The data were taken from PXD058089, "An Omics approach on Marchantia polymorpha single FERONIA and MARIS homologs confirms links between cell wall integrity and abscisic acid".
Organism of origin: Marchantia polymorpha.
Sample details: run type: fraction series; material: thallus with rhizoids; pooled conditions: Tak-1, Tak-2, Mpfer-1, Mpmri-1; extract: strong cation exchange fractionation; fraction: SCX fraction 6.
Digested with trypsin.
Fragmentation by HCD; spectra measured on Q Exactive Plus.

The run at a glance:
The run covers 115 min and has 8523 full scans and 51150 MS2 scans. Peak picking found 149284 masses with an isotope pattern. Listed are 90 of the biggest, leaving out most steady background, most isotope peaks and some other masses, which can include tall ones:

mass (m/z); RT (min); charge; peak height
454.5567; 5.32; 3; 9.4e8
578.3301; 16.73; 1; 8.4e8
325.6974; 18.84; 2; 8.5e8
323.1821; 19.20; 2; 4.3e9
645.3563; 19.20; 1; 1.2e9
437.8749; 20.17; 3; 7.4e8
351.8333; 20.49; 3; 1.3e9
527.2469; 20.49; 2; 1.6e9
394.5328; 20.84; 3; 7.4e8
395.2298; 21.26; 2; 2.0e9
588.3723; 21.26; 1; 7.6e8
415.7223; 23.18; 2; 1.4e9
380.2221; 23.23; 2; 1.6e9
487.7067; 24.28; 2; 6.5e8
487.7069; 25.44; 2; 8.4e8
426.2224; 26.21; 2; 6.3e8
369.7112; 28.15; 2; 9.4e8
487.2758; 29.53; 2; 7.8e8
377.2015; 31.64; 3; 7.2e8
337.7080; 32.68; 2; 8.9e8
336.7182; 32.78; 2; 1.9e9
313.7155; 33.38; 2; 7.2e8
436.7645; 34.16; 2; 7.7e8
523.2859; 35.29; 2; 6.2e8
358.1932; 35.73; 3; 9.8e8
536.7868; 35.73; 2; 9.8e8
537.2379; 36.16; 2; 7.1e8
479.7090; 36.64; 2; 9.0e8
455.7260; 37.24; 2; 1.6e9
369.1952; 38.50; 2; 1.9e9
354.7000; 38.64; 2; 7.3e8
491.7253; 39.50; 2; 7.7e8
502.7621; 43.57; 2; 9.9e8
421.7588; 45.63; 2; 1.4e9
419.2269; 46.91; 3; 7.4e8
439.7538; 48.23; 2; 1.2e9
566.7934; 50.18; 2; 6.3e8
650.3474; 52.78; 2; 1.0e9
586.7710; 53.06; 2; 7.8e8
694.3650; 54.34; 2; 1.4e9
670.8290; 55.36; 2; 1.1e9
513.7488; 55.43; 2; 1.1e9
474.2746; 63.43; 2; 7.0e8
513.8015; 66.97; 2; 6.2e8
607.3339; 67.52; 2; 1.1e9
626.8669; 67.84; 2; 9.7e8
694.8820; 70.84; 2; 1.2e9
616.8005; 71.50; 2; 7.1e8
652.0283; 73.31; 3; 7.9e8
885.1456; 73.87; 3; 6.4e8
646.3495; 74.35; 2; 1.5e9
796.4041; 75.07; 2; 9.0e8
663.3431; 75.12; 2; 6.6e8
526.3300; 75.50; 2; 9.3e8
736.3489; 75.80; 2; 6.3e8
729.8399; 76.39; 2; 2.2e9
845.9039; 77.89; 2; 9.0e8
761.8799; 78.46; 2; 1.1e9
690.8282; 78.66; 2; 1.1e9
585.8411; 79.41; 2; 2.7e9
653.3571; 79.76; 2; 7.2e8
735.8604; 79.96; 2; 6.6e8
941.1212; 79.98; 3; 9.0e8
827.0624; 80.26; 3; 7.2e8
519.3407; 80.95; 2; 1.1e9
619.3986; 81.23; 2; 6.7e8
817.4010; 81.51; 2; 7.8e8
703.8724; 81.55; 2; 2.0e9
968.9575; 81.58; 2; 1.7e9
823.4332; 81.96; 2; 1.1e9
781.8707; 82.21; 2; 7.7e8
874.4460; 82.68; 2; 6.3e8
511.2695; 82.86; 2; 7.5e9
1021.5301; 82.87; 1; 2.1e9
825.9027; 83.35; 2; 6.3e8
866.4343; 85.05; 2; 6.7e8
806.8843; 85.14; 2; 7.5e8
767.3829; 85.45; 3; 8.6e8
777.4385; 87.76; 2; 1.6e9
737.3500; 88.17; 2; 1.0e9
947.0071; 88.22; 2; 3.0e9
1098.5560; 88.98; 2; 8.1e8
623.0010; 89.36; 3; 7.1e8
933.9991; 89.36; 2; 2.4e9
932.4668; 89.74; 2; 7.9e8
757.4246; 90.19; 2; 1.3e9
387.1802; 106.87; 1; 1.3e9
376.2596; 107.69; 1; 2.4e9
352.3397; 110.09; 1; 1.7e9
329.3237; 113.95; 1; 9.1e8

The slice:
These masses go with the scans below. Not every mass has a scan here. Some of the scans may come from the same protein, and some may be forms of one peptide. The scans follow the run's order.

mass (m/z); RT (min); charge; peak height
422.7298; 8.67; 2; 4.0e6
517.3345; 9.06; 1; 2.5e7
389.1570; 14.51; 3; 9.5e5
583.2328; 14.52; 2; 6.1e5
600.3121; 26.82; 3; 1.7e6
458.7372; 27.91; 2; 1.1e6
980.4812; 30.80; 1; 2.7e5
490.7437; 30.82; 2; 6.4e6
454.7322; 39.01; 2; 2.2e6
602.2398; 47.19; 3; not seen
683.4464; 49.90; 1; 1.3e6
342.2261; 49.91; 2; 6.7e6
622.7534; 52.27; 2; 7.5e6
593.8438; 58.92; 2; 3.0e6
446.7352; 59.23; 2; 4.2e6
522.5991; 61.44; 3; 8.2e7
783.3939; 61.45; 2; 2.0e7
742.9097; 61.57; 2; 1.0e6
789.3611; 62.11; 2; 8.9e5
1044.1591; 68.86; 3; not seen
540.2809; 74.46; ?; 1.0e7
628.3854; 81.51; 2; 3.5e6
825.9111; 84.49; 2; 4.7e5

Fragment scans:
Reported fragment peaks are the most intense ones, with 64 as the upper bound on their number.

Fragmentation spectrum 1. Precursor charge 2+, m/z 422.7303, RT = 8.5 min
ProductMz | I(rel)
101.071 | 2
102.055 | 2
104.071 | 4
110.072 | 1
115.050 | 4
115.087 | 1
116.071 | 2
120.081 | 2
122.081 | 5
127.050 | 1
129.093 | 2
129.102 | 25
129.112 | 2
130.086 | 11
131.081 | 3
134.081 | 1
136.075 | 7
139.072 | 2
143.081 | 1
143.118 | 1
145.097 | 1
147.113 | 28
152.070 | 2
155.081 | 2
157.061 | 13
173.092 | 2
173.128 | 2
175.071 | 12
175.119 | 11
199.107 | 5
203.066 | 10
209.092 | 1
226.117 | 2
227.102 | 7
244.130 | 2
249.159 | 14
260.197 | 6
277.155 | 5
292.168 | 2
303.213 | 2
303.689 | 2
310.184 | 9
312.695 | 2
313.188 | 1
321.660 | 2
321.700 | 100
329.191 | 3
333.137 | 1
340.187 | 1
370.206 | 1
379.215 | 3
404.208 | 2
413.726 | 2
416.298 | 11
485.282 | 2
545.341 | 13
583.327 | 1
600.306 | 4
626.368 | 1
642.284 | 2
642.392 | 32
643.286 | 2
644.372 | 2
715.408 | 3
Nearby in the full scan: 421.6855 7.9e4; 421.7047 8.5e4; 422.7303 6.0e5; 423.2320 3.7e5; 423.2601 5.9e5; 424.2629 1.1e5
Leading candidate: SDPELKR - firm
From: Uncharacterized protein (Mp_4g23570, A0AAF6BD09)
Assignments: 102.055 immonium E | 129.112 immonium R | 175.071 a2 | 175.119 y1 | 199.107 int PE-CO | 203.066 b2 | 209.092 int PE-H2O | 227.102 int PE | 303.213 y2 | 312.695 y5-H2O++ | 313.188 y5-NH3++ | 321.700 y5++ | 340.187 int PEL | 370.206 y6-H2O++ | 379.215 y6++ | 413.726 precursor-H2O++ | 416.298 y3 | 545.341 y4 | 642.392 y5

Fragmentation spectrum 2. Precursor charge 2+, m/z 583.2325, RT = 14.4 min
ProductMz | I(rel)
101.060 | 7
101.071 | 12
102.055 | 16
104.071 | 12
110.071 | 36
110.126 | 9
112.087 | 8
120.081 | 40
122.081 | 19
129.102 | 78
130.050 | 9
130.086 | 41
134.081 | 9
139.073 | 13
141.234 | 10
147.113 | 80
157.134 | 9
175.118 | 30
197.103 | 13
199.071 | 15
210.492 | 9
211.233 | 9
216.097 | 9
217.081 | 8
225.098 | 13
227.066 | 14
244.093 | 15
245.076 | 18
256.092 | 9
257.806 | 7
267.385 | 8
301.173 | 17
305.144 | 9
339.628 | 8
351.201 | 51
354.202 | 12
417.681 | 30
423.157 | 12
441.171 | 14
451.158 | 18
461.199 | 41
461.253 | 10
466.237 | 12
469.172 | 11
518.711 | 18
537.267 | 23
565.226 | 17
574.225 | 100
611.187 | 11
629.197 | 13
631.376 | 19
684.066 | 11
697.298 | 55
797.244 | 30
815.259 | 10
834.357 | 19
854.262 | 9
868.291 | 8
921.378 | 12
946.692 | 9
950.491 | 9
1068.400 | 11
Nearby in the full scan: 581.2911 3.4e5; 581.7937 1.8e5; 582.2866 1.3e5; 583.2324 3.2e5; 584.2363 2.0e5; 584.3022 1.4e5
Leading candidate: EDSHC[Carbamidomethyl]ADGFK - firm
From: FAD-binding PCMH-type domain-containing protein (Mp_1g28790, A0AAF6AVC5)
Assignments: 102.055 a1 | 110.071 immonium H | 120.081 immonium F | 129.102 y1-H2O | 130.086 y1-NH3 | 147.113 y1 | 197.103 int SH-CO | 217.081 a2 | 225.098 int SH | 227.066 b2-H2O | 244.093 int ADG | 245.076 b2 | 351.201 y3 | 417.681 y7++ | 441.171 a4 | 451.158 b4-H2O | 461.199 y8++ | 469.172 b4 | 518.711 y9++ | 537.267 y5 | 574.225 precursor-H2O++ | 611.187 b5-H2O | 629.197 b5 | 697.298 y6 | 797.244 b7-H2O | 815.259 b7 | 834.357 y7 | 854.262 b8-H2O | 921.378 y8

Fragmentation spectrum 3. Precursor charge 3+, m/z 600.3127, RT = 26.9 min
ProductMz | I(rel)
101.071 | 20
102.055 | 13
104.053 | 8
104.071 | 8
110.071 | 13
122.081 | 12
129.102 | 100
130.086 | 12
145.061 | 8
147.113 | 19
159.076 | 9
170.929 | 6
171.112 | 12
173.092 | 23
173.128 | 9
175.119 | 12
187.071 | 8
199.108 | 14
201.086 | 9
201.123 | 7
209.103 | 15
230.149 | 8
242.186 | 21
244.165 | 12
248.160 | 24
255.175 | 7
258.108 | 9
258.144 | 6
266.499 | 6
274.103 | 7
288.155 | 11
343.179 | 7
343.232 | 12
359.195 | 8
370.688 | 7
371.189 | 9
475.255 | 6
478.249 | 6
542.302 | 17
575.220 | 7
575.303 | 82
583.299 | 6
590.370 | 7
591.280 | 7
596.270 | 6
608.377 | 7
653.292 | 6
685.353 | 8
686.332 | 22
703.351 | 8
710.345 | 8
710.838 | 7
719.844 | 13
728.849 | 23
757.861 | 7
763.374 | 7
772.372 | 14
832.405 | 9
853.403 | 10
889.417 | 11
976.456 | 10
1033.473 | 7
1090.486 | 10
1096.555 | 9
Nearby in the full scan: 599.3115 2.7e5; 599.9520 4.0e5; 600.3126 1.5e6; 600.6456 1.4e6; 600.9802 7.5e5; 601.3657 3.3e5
Leading candidate: IKTPPATGGSGEQPTETK - firm
From: Inorganic phosphate transporter (AXG93_2318s1140, A0A176VNY5)
Assignments: 101.071 immonium Q | 102.055 immonium E | 129.102 y1-H2O | 130.086 y1-NH3 | 145.061 int GS | 147.113 y1 | 159.076 int TG | 171.112 int TP-CO | 173.092 int AT | 187.071 int GE | 199.108 int TP | 230.149 y2-H2O | 242.186 b2 | 248.160 y2 | 258.108 int EQ | 274.103 int SGE | 288.155 y5++ | 343.179 y6-H2O++ | 343.232 b3 | 359.195 y3-H2O | 475.255 b11-H2O++ | 478.249 y4 | 575.303 y5 | 590.370 b6-H2O | 596.270 y12++ | 608.377 b6 | 685.353 y6-H2O | 686.332 y6-NH3 | 703.351 y6 | 719.844 y15-H2O++ | 728.849 y15++ | 832.405 y7 | 889.417 y8 | 976.456 y9 | 1033.473 y10 | 1090.486 y11 | 1096.555 b12

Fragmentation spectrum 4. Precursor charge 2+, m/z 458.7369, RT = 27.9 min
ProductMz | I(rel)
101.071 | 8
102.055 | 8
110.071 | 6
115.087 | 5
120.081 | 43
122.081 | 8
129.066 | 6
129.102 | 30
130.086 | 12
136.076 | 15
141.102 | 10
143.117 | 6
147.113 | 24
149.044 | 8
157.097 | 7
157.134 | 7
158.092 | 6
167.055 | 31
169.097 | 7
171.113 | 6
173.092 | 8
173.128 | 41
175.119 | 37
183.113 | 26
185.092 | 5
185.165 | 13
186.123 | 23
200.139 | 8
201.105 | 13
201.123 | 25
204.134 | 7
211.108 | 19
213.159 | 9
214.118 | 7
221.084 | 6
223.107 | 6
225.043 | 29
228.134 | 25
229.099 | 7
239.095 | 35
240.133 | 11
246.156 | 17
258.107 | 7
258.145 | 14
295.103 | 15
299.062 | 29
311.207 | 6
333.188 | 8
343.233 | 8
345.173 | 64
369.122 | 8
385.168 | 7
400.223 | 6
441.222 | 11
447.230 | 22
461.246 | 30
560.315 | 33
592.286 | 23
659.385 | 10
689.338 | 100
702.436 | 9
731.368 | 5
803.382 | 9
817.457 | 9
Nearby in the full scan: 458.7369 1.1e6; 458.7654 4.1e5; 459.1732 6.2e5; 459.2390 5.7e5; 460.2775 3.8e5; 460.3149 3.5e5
Leading candidate: INPMQASR - firm
From: J domain-containing protein (AXG93_1881s1130, A0A176W5M5)
Assignments: 101.071 immonium Q | 158.092 y1-NH3 | 175.119 y1 | 200.139 a2 | 211.108 b2-NH3 | 228.134 b2 | 333.188 y3 | 345.173 y6++ | 461.246 y4 | 592.286 y5 | 689.338 y6 | 803.382 y7

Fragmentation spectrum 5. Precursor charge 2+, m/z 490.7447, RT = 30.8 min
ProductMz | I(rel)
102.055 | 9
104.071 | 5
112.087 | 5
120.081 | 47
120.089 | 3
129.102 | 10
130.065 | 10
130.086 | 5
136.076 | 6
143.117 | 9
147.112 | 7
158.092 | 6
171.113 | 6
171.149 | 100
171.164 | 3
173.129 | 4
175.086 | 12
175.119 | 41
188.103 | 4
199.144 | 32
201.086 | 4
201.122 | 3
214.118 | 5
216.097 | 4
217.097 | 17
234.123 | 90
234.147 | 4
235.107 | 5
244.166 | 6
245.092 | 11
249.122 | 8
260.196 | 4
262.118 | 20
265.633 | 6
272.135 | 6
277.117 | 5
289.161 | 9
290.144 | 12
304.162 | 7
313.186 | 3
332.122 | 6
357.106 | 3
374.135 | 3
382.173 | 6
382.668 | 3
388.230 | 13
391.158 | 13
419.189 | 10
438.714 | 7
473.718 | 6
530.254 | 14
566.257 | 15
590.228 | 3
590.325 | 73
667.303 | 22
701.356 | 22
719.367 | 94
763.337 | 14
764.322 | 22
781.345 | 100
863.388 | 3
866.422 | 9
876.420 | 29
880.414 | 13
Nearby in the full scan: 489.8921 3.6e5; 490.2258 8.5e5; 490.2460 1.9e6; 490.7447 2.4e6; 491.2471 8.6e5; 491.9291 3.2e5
Leading candidate: NFETTVNR - firm
From: J domain-containing protein (AXG93_1881s1130, A0A176W5M5)
Assignments: 102.055 immonium E | 112.087 immonium R-NH3 | 120.081 immonium F | 158.092 y1-NH3 | 173.129 int TV-CO | 175.119 y1 | 201.122 int TV | 214.118 int VN | 234.123 a2 | 245.092 b2-NH3 | 249.122 int FE-CO | 262.118 b2 | 272.135 y2-NH3 | 277.117 int FE | 289.161 y2 | 374.135 b3-NH3 | 388.230 y3 | 391.158 b3 | 590.325 y5 | 701.356 y6-H2O | 719.367 y6

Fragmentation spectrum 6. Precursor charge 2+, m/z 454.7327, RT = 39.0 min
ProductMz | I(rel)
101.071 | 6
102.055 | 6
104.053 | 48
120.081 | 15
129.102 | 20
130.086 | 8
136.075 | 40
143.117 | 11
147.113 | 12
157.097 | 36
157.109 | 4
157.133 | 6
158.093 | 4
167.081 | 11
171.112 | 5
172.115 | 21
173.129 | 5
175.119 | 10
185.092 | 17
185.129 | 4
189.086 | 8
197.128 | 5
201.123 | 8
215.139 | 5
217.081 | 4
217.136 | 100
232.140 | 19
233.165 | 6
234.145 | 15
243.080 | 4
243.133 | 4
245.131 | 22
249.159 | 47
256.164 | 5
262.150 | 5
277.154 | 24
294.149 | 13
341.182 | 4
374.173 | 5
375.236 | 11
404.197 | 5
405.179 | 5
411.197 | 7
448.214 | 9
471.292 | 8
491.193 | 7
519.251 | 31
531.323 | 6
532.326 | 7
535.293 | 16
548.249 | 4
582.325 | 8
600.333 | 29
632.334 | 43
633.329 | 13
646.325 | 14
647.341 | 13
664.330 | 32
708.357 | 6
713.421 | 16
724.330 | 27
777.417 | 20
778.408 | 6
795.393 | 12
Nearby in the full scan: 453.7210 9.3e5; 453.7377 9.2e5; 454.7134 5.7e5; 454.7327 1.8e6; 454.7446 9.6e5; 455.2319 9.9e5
Leading candidate: MLELQM[Oxidation]K - firm
From: FAD-binding PCMH-type domain-containing protein (Mp_1g28790, A0AAF6AVC5)
Assignments: 101.071 immonium Q | 102.055 immonium E | 104.053 immonium M | 129.102 y1-H2O | 130.086 y1-NH3 | 147.113 y1 | 217.136 a2 | 245.131 b2 | 294.149 y2 | 374.173 b3 | 404.197 y3-H2O | 405.179 y3-NH3 | 471.292 y4-CH4SO | 535.293 y4 | 600.333 y5-CH4SO | 646.325 y5-H2O | 664.330 y5 | 713.421 y6-CH4SO | 777.417 y6

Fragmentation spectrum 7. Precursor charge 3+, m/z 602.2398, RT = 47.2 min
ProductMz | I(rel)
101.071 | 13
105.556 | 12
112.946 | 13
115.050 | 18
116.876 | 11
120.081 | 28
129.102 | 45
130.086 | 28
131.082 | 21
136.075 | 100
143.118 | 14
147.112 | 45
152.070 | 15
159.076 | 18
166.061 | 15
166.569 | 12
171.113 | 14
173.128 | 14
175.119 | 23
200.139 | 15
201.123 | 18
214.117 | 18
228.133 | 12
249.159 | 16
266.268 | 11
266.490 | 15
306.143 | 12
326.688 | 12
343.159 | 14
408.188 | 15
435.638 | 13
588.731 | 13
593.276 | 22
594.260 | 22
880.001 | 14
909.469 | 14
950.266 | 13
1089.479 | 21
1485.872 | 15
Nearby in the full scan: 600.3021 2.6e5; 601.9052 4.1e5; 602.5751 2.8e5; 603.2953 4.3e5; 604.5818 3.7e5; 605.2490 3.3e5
Leading candidate: no confident match

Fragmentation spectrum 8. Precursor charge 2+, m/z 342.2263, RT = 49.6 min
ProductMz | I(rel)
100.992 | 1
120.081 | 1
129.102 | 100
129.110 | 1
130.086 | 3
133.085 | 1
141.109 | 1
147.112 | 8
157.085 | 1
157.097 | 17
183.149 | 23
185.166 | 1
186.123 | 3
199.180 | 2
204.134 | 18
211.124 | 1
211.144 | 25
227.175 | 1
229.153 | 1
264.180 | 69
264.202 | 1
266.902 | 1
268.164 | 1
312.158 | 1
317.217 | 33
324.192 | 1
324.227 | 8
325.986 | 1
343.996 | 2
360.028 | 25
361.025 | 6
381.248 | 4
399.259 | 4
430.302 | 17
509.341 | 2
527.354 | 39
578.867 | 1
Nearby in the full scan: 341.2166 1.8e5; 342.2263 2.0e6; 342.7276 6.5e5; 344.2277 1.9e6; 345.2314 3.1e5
Leading candidate: GVPLLGK - good
From: Uncharacterized protein (Mp_4g23570, A0AAF6BD09)
Assignments: 129.102 a2 | 130.086 y1-NH3 | 147.112 y1 | 157.097 b2 | 183.149 int PL-CO | 186.123 y2-H2O | 199.180 int LL-CO | 204.134 y2 | 211.144 int PL | 227.175 int LL | 264.180 y5++ | 317.217 y3 | 324.227 int PLL | 381.248 int PLLG | 430.302 y4 | 527.354 y5

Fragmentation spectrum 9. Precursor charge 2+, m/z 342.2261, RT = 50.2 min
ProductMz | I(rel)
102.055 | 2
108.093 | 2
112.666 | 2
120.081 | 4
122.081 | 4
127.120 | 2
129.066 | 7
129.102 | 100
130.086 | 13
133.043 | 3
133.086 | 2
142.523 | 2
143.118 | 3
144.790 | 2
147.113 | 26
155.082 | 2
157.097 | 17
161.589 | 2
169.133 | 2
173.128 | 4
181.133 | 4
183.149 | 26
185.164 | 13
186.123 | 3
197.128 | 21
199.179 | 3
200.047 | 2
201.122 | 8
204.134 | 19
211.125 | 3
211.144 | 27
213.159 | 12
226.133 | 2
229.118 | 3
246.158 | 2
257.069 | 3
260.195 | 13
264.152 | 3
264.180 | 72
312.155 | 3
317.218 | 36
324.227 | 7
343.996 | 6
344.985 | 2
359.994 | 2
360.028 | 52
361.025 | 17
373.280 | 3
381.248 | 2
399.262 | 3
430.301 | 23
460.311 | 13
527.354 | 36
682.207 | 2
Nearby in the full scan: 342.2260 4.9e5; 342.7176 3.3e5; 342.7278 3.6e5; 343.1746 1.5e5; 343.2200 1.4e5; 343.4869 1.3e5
The same precursor as scan 8. Shared peaks include scan 8's b2, y1, y2, y3, y4, y5 and y5++.
Leading candidate: GVPLLGK - good
From: Uncharacterized protein (Mp_4g23570, A0AAF6BD09)
Assignments: 129.102 a2 | 130.086 y1-NH3 | 147.113 y1 | 157.097 b2 | 169.133 int VP-CO | 183.149 int PL-CO | 186.123 y2-H2O | 197.128 int VP | 204.134 y2 | 211.144 int PL | 264.180 y5++ | 317.218 y3 | 324.227 int PLL | 381.248 int PLLG | 430.301 y4 | 527.354 y5

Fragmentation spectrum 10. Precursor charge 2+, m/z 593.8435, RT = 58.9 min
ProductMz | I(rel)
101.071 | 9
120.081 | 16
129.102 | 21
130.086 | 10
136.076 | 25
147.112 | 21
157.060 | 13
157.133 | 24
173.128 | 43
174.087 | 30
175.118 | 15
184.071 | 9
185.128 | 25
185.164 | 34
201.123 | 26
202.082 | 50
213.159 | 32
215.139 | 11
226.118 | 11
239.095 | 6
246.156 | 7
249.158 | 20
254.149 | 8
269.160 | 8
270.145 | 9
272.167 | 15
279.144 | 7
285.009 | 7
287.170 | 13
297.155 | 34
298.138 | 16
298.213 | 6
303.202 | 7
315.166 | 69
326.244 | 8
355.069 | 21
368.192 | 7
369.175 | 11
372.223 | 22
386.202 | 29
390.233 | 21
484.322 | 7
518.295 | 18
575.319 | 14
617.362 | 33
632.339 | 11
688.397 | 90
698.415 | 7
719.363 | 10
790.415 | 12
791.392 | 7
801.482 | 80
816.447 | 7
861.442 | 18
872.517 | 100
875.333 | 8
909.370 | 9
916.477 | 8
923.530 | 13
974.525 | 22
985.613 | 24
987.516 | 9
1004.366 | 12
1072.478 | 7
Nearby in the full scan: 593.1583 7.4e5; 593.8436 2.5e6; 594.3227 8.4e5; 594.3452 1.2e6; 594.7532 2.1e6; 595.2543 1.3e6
Leading candidate: NSLALAVQSGVK - firm
From: Macro domain-containing protein (Mp_5g11550, A0AAF6BHB4)
Assignments: 101.071 immonium Q | 129.102 y1-H2O | 130.086 y1-NH3 | 147.112 y1 | 157.133 int LA-CO | 173.128 int SL-CO | 174.087 a2 | 184.071 b2-H2O | 185.128 int LA | 201.123 int SL | 202.082 b2 | 287.170 a3 | 297.155 b3-H2O | 298.138 b3-NH3 | 298.213 int LAL | 303.202 y3 | 315.166 b3 | 368.192 b4-H2O | 369.175 b4-NH3 | 372.223 y4-H2O | 386.202 b4 | 390.233 y4 | 518.295 y5 | 617.362 y6 | 688.397 y7 | 801.482 y8 | 872.517 y9

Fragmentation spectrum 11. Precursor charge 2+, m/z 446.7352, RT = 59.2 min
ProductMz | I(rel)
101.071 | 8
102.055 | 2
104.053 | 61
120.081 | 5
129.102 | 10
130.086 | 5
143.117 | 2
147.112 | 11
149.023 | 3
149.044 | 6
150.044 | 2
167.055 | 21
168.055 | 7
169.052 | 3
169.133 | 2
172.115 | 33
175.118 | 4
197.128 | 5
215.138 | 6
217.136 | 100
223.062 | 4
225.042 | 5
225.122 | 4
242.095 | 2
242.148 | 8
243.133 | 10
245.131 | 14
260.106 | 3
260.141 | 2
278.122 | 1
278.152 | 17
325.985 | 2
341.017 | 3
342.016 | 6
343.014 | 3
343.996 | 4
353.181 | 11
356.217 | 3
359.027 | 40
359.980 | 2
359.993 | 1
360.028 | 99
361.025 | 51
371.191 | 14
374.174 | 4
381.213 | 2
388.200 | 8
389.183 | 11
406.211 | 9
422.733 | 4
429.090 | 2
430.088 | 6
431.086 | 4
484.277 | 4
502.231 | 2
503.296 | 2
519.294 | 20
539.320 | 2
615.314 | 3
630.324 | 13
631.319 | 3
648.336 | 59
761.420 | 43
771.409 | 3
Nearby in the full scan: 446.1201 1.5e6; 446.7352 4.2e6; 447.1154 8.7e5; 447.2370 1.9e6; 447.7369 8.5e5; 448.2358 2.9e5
Compared with scan 6, the neutral mass is about 16.00 Da lighter. Shared peaks include that scan's b2, b3 and y1. Moved by the same mass: scan 6's y2 to 278.152, y4 to 519.294, y5 to 648.336, y6 to 761.420.
Leading candidate: MLELQMK - firm
From: FAD-binding PCMH-type domain-containing protein (Mp_1g28790, A0AAF6AVC5)
Assignments: 101.071 immonium Q | 102.055 immonium E | 104.053 immonium M | 129.102 y1-H2O | 130.086 y1-NH3 | 147.112 y1 | 215.138 int LE-CO | 217.136 a2 | 225.122 int LE-H2O | 242.148 int LQ | 243.133 int LE | 245.131 b2 | 260.106 int QM | 260.141 y2-H2O | 278.152 y2 | 353.181 int ELQ-H2O | 356.217 int LEL | 371.191 int ELQ | 374.174 b3 | 381.213 y6++ | 388.200 y3-H2O | 389.183 y3-NH3 | 406.211 y3 | 484.277 int LELQ | 502.231 int ELQM | 519.294 y4 | 615.314 b5 | 630.324 y5-H2O | 648.336 y5 | 761.420 y6

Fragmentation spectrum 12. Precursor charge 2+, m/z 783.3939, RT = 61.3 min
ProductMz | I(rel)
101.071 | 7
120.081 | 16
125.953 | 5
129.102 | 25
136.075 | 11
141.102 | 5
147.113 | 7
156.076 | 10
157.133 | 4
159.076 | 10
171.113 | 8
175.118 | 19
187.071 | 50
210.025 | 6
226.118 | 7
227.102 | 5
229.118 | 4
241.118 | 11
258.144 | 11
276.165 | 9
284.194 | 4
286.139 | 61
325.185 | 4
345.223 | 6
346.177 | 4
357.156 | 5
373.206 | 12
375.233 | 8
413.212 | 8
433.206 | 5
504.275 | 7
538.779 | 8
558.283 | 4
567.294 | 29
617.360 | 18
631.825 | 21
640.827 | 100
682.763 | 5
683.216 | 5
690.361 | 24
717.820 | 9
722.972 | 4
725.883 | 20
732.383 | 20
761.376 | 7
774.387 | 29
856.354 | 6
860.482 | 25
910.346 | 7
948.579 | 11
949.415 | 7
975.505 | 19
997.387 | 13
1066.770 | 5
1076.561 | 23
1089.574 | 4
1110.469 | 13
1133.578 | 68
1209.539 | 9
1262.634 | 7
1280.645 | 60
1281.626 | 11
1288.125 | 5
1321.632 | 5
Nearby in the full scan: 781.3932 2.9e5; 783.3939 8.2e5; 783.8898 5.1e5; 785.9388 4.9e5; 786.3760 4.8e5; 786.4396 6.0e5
Leading candidate: DAVFGTDKDIEVTR - firm
From: Uncharacterized protein (Mp_4g23570, A0AAF6BD09)
Assignments: 120.081 immonium F | 159.076 a2 | 171.113 int AV | 175.118 y1 | 187.071 b2 | 229.118 int DI | 258.144 a3 | 276.165 y2 | 286.139 b3 | 375.233 y3 | 433.206 b4 | 504.275 y4 | 538.779 y9++ | 558.283 y10-H2O++ | 567.294 y10++ | 617.360 y5 | 631.825 y11-H2O++ | 640.827 y11++ | 690.361 y12++ | 725.883 y13++ | 732.383 y6 | 774.387 precursor-H2O++ | 860.482 y7 | 949.415 b9 | 975.505 y8 | 1076.561 y9 | 1133.578 y10 | 1262.634 y11-H2O | 1280.645 y11

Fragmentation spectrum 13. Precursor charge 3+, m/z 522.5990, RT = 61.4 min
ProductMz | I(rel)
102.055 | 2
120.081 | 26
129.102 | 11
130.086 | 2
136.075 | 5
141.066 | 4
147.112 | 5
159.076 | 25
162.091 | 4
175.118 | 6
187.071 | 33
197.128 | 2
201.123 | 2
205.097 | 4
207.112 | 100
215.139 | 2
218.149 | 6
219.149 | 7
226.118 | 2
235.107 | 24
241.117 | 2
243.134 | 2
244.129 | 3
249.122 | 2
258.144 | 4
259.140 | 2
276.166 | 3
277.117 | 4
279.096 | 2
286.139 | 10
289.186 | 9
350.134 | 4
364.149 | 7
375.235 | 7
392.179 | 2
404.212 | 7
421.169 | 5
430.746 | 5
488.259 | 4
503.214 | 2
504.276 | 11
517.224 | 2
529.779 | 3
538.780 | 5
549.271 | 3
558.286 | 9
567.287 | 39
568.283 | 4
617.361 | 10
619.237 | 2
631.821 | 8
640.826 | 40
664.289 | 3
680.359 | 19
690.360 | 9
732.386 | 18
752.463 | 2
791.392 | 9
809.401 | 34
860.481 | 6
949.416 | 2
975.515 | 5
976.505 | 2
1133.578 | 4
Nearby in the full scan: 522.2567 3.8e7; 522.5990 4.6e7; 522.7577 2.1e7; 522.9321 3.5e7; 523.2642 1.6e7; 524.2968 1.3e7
Same neutral mass as scan 12, at another charge and at about the same time. Shared peaks include that scan's y6, y7, y8, y9++, y10, y10++, y11++ and y12++.
Leading candidate: DAVFGTDKDIEVTR - firm
From: Uncharacterized protein (Mp_4g23570, A0AAF6BD09)
Assignments: 102.055 immonium E | 120.081 immonium F | 159.076 a2 | 175.118 y1 | 187.071 b2 | 201.123 int VT | 205.097 int FG | 215.139 int IE-CO | 243.134 int IE | 244.129 y4-NH3++ | 258.144 a3 | 259.140 y2-NH3 | 276.166 y2 | 286.139 b3 | 375.235 y3 | 421.169 int FGTD | 430.746 y7++ | 488.259 y8++ | 504.276 y4 | 529.779 y9-H2O++ | 538.780 y9++ | 558.286 y10-H2O++ | 567.287 y10++ | 617.361 y5 | 631.821 y11-H2O++ | 640.826 y11++ | 690.360 y12++ | 732.386 y6 | 860.481 y7 | 949.416 b9 | 975.515 y8 | 1133.578 y10

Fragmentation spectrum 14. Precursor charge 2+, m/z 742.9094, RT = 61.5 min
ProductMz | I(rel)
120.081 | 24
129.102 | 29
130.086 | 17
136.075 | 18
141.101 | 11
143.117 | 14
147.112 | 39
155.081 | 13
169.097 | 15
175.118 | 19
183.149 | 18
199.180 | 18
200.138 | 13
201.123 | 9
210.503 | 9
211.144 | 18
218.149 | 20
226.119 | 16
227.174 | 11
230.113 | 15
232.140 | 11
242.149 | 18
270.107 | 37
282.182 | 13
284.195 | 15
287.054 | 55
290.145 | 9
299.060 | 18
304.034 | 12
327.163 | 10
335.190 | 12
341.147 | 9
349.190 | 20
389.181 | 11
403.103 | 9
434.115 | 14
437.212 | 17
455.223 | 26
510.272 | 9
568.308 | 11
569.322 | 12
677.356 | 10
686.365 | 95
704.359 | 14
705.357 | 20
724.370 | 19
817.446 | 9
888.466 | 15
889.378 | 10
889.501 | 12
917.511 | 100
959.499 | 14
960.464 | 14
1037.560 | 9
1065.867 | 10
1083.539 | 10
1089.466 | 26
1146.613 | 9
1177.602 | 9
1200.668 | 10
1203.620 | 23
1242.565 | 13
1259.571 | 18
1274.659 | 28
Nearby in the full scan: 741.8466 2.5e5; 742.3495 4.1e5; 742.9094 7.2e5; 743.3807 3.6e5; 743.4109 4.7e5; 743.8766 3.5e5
Leading candidate: IPAGTQPGTTLVMAK - firm
From: Uncharacterized protein (Mp_4g23570, A0AAF6BD09)
Assignments: 129.102 y1-H2O | 130.086 y1-NH3 | 147.112 y1 | 183.149 a2 | 200.138 y2-H2O | 201.123 y2-NH3 | 211.144 b2 | 218.149 y2 | 226.119 int PAG | 230.113 int AGT | 282.182 b3 | 327.163 int TQP | 349.190 y3 | 455.223 int PAGTQ | 568.308 b6 | 677.356 y14-H2O++ | 686.365 y14++ | 705.357 b8-NH3 | 917.511 y9 | 1037.560 b11 | 1146.613 y11 | 1274.659 y13

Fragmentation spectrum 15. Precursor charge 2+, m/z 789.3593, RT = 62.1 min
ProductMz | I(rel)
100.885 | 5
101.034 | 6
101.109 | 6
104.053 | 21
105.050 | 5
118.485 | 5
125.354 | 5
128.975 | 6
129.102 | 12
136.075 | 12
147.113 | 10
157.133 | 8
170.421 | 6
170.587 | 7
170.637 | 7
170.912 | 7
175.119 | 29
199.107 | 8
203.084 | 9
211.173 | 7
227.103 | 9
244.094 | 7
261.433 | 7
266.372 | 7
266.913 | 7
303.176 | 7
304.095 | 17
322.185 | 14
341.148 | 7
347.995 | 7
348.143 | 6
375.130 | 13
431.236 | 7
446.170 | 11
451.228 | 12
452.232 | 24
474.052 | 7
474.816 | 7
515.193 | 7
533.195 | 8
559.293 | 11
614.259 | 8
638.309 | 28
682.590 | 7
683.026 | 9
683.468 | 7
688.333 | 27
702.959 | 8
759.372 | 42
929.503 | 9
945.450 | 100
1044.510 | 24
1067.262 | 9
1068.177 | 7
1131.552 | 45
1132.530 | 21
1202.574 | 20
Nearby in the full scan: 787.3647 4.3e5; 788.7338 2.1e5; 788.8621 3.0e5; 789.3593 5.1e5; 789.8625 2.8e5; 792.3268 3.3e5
Leading candidate: GDMAASVWAEQQQR isolated at M+1 - good
From: J domain-containing protein (AXG93_1881s1130, A0A176W5M5)
Assignments: 104.053 immonium M | 175.119 y1 | 203.084 int MA | 303.176 y2 | 304.095 b3 | 375.130 b4 | 431.236 y3 | 446.170 b5 | 515.193 b6-H2O | 533.195 b6 | 559.293 y4 | 614.259 b7-H2O | 688.333 y5 | 759.372 y6 | 945.450 y7 | 1044.510 y8 | 1131.552 y9 | 1202.574 y10

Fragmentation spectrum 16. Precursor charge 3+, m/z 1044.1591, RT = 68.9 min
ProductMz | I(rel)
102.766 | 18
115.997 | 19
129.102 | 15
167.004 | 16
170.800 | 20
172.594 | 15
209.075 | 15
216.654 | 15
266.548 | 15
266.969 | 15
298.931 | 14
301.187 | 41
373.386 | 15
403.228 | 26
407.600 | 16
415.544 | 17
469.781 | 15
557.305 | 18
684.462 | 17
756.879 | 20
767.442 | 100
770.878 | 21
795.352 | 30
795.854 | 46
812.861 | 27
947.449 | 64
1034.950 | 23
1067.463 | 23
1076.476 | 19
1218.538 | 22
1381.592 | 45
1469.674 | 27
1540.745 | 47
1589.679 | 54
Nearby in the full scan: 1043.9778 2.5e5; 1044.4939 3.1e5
Leading candidate: TRVEAPLPSSN[Deamidated]GSTAAPASEEEPFSNGGSPGK isolated at M+1 - tentative
From: DNA polymerase V (AXG93_1513s1160, A0A176W9J4), if the peptide is right
Assignments: 129.102 y1-H2O | 301.187 y3 | 557.305 b5 | 767.442 b7 | 770.878 b16++ | 795.352 y16++ | 795.854 y16++ iso1 | 947.449 y10 | 1076.476 y11 | 1540.745 b16 | 1589.679 y16

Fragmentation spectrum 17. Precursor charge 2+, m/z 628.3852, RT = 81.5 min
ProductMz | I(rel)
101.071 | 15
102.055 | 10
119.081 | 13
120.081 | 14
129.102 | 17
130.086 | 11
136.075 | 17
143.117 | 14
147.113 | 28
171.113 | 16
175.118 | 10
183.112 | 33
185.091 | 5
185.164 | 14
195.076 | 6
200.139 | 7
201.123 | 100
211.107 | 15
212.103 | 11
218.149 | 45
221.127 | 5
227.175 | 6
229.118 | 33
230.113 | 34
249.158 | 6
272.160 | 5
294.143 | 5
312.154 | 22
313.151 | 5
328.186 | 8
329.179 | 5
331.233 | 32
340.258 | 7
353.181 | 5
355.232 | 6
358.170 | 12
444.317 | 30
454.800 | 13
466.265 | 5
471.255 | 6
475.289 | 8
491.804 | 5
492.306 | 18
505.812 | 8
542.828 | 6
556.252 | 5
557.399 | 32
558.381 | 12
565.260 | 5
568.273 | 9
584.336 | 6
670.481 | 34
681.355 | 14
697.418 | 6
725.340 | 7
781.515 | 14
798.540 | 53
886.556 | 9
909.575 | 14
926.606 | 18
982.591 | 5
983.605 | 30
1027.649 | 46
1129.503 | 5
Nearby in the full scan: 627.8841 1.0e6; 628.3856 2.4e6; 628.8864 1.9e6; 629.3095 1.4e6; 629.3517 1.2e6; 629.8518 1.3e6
Leading candidate: EVTQQLLLLAK - firm
From: DNA polymerase V (AXG93_1513s1160, A0A176W9J4)
Assignments: 101.071 immonium Q | 102.055 a1 | 129.102 y1-H2O | 130.086 y1-NH3 | 147.113 y1 | 200.139 y2-H2O | 201.123 a2 | 211.107 b2-H2O | 212.103 int TQ-H2O | 218.149 y2 | 227.175 int LL | 229.118 b2 | 230.113 int TQ | 312.154 b3-H2O | 329.179 int VTQ | 331.233 y3 | 340.258 int LLL | 355.232 int QLL | 358.170 int TQQ | 444.317 y4 | 471.255 int TQQL | 505.812 y9-NH3++ | 557.399 y5 | 568.273 b5-H2O | 670.481 y6 | 681.355 b6-H2O | 781.515 y7-NH3 | 798.540 y7 | 909.575 y8-NH3 | 926.606 y8 | 1027.649 y9

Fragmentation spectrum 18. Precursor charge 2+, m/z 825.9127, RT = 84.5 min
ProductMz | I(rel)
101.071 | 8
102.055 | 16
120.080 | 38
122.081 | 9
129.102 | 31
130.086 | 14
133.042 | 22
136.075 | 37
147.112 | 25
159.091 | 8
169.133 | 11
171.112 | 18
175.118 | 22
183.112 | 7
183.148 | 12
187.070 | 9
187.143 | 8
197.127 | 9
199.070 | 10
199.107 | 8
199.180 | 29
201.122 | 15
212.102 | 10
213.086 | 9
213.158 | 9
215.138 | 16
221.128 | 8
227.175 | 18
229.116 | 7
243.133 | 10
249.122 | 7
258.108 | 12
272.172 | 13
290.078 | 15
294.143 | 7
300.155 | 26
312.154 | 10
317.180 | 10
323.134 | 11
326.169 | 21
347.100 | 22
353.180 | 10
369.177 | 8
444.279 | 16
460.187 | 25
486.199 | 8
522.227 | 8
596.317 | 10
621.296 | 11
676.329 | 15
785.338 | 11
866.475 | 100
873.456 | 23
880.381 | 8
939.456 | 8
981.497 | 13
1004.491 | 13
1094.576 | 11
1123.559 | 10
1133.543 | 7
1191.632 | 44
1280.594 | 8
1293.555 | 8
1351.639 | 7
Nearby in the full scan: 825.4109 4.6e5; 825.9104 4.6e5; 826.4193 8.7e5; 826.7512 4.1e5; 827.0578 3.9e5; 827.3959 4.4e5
Leading candidate: LGEC[Carbamidomethyl]PLDPGGYFVVK - firm
From: DNA-directed RNA polymerase subunit beta (AXG93_2675s1320, A0A176VP59)
Assignments: 102.055 immonium E | 120.080 immonium F | 129.102 y1-H2O | 130.086 y1-NH3 | 133.042 immonium C(cam) | 136.075 immonium Y | 147.112 y1 | 171.112 b2 | 212.102 int PGG | 300.155 b3 | 326.169 int PLD | 347.100 int GEC[Carbamidomethyl] | 460.187 b4 | 486.199 int C[Carbamidomethyl]PLD | 522.227 int PGGYF | 596.317 y11++ | 621.296 int PGGYFV | 676.329 y12++ | 785.338 b7 | 866.475 y8 | 981.497 y9 | 1094.576 y10 | 1191.632 y11 | 1351.639 y12

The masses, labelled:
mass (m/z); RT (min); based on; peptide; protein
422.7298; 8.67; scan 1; SDPELKR; Uncharacterized protein (A0AAF6BD09)
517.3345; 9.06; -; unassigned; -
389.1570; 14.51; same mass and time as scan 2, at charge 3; EDSHC[Carbamidomethyl]ADGFK; FAD-binding PCMH-type domain-containing protein (A0AAF6AVC5)
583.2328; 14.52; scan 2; EDSHC[Carbamidomethyl]ADGFK; FAD-binding PCMH-type domain-containing protein (A0AAF6AVC5)
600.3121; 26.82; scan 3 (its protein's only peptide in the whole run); IKTPPATGGSGEQPTETK; Inorganic phosphate transporter (A0A176VNY5) (rests on one peptide)
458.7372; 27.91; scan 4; INPMQASR; J domain-containing protein (A0A176W5M5)
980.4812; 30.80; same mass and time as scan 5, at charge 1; NFETTVNR; J domain-containing protein (A0A176W5M5)
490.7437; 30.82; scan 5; NFETTVNR; J domain-containing protein (A0A176W5M5)
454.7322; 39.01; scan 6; MLELQM[Oxidation]K; FAD-binding PCMH-type domain-containing protein (A0AAF6AVC5)
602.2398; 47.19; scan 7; unassigned; -
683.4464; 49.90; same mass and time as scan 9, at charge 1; GVPLLGK; Uncharacterized protein (A0AAF6BD09)
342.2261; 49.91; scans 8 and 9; GVPLLGK; Uncharacterized protein (A0AAF6BD09)
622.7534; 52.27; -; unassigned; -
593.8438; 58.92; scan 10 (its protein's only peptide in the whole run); NSLALAVQSGVK; Macro domain-containing protein (A0AAF6BHB4) (rests on one peptide)
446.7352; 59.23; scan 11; MLELQMK; FAD-binding PCMH-type domain-containing protein (A0AAF6AVC5)
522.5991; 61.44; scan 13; DAVFGTDKDIEVTR; Uncharacterized protein (A0AAF6BD09)
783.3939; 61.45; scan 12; DAVFGTDKDIEVTR; Uncharacterized protein (A0AAF6BD09)
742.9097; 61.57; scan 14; IPAGTQPGTTLVMAK; Uncharacterized protein (A0AAF6BD09)
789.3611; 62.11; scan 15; GDMAASVWAEQQQR isolated at M+1; J domain-containing protein (A0A176W5M5)
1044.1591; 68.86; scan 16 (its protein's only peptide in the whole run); TRVEAPLPSSN[Deamidated]GSTAAPASEEEPFSNGGSPGK isolated at M+1 (uncertain); DNA polymerase V (A0A176W9J4), if the peptide is right (rests on one peptide)
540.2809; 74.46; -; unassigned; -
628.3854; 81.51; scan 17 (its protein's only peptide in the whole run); EVTQQLLLLAK; DNA polymerase V (A0A176W9J4) (rests on one peptide)
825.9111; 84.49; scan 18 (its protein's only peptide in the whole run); LGEC[Carbamidomethyl]PLDPGGYFVVK; DNA-directed RNA polymerase subunit beta (A0A176VP59) (rests on one peptide)

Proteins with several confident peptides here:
- Scans 1, 8, 9, 12, 13 and 14: 4 peptides of Uncharacterized protein (Mp_4g23570, A0AAF6BD09). These scans cover residues 210-223, 338-344, 379-393 and 395-401 of its 444 residues.
- Scans 2, 6 and 11: 2 peptides of FAD-binding PCMH-type domain-containing protein (Mp_1g28790, A0AAF6AVC5). These scans cover residues 417-423 and 460-469 of its 501 residues.
- Scans 4, 5 and 15: 3 peptides of J domain-containing protein (AXG93_1881s1130, A0A176W5M5). These scans cover residues 214-221, 238-251 and 362-369 of its 409 residues.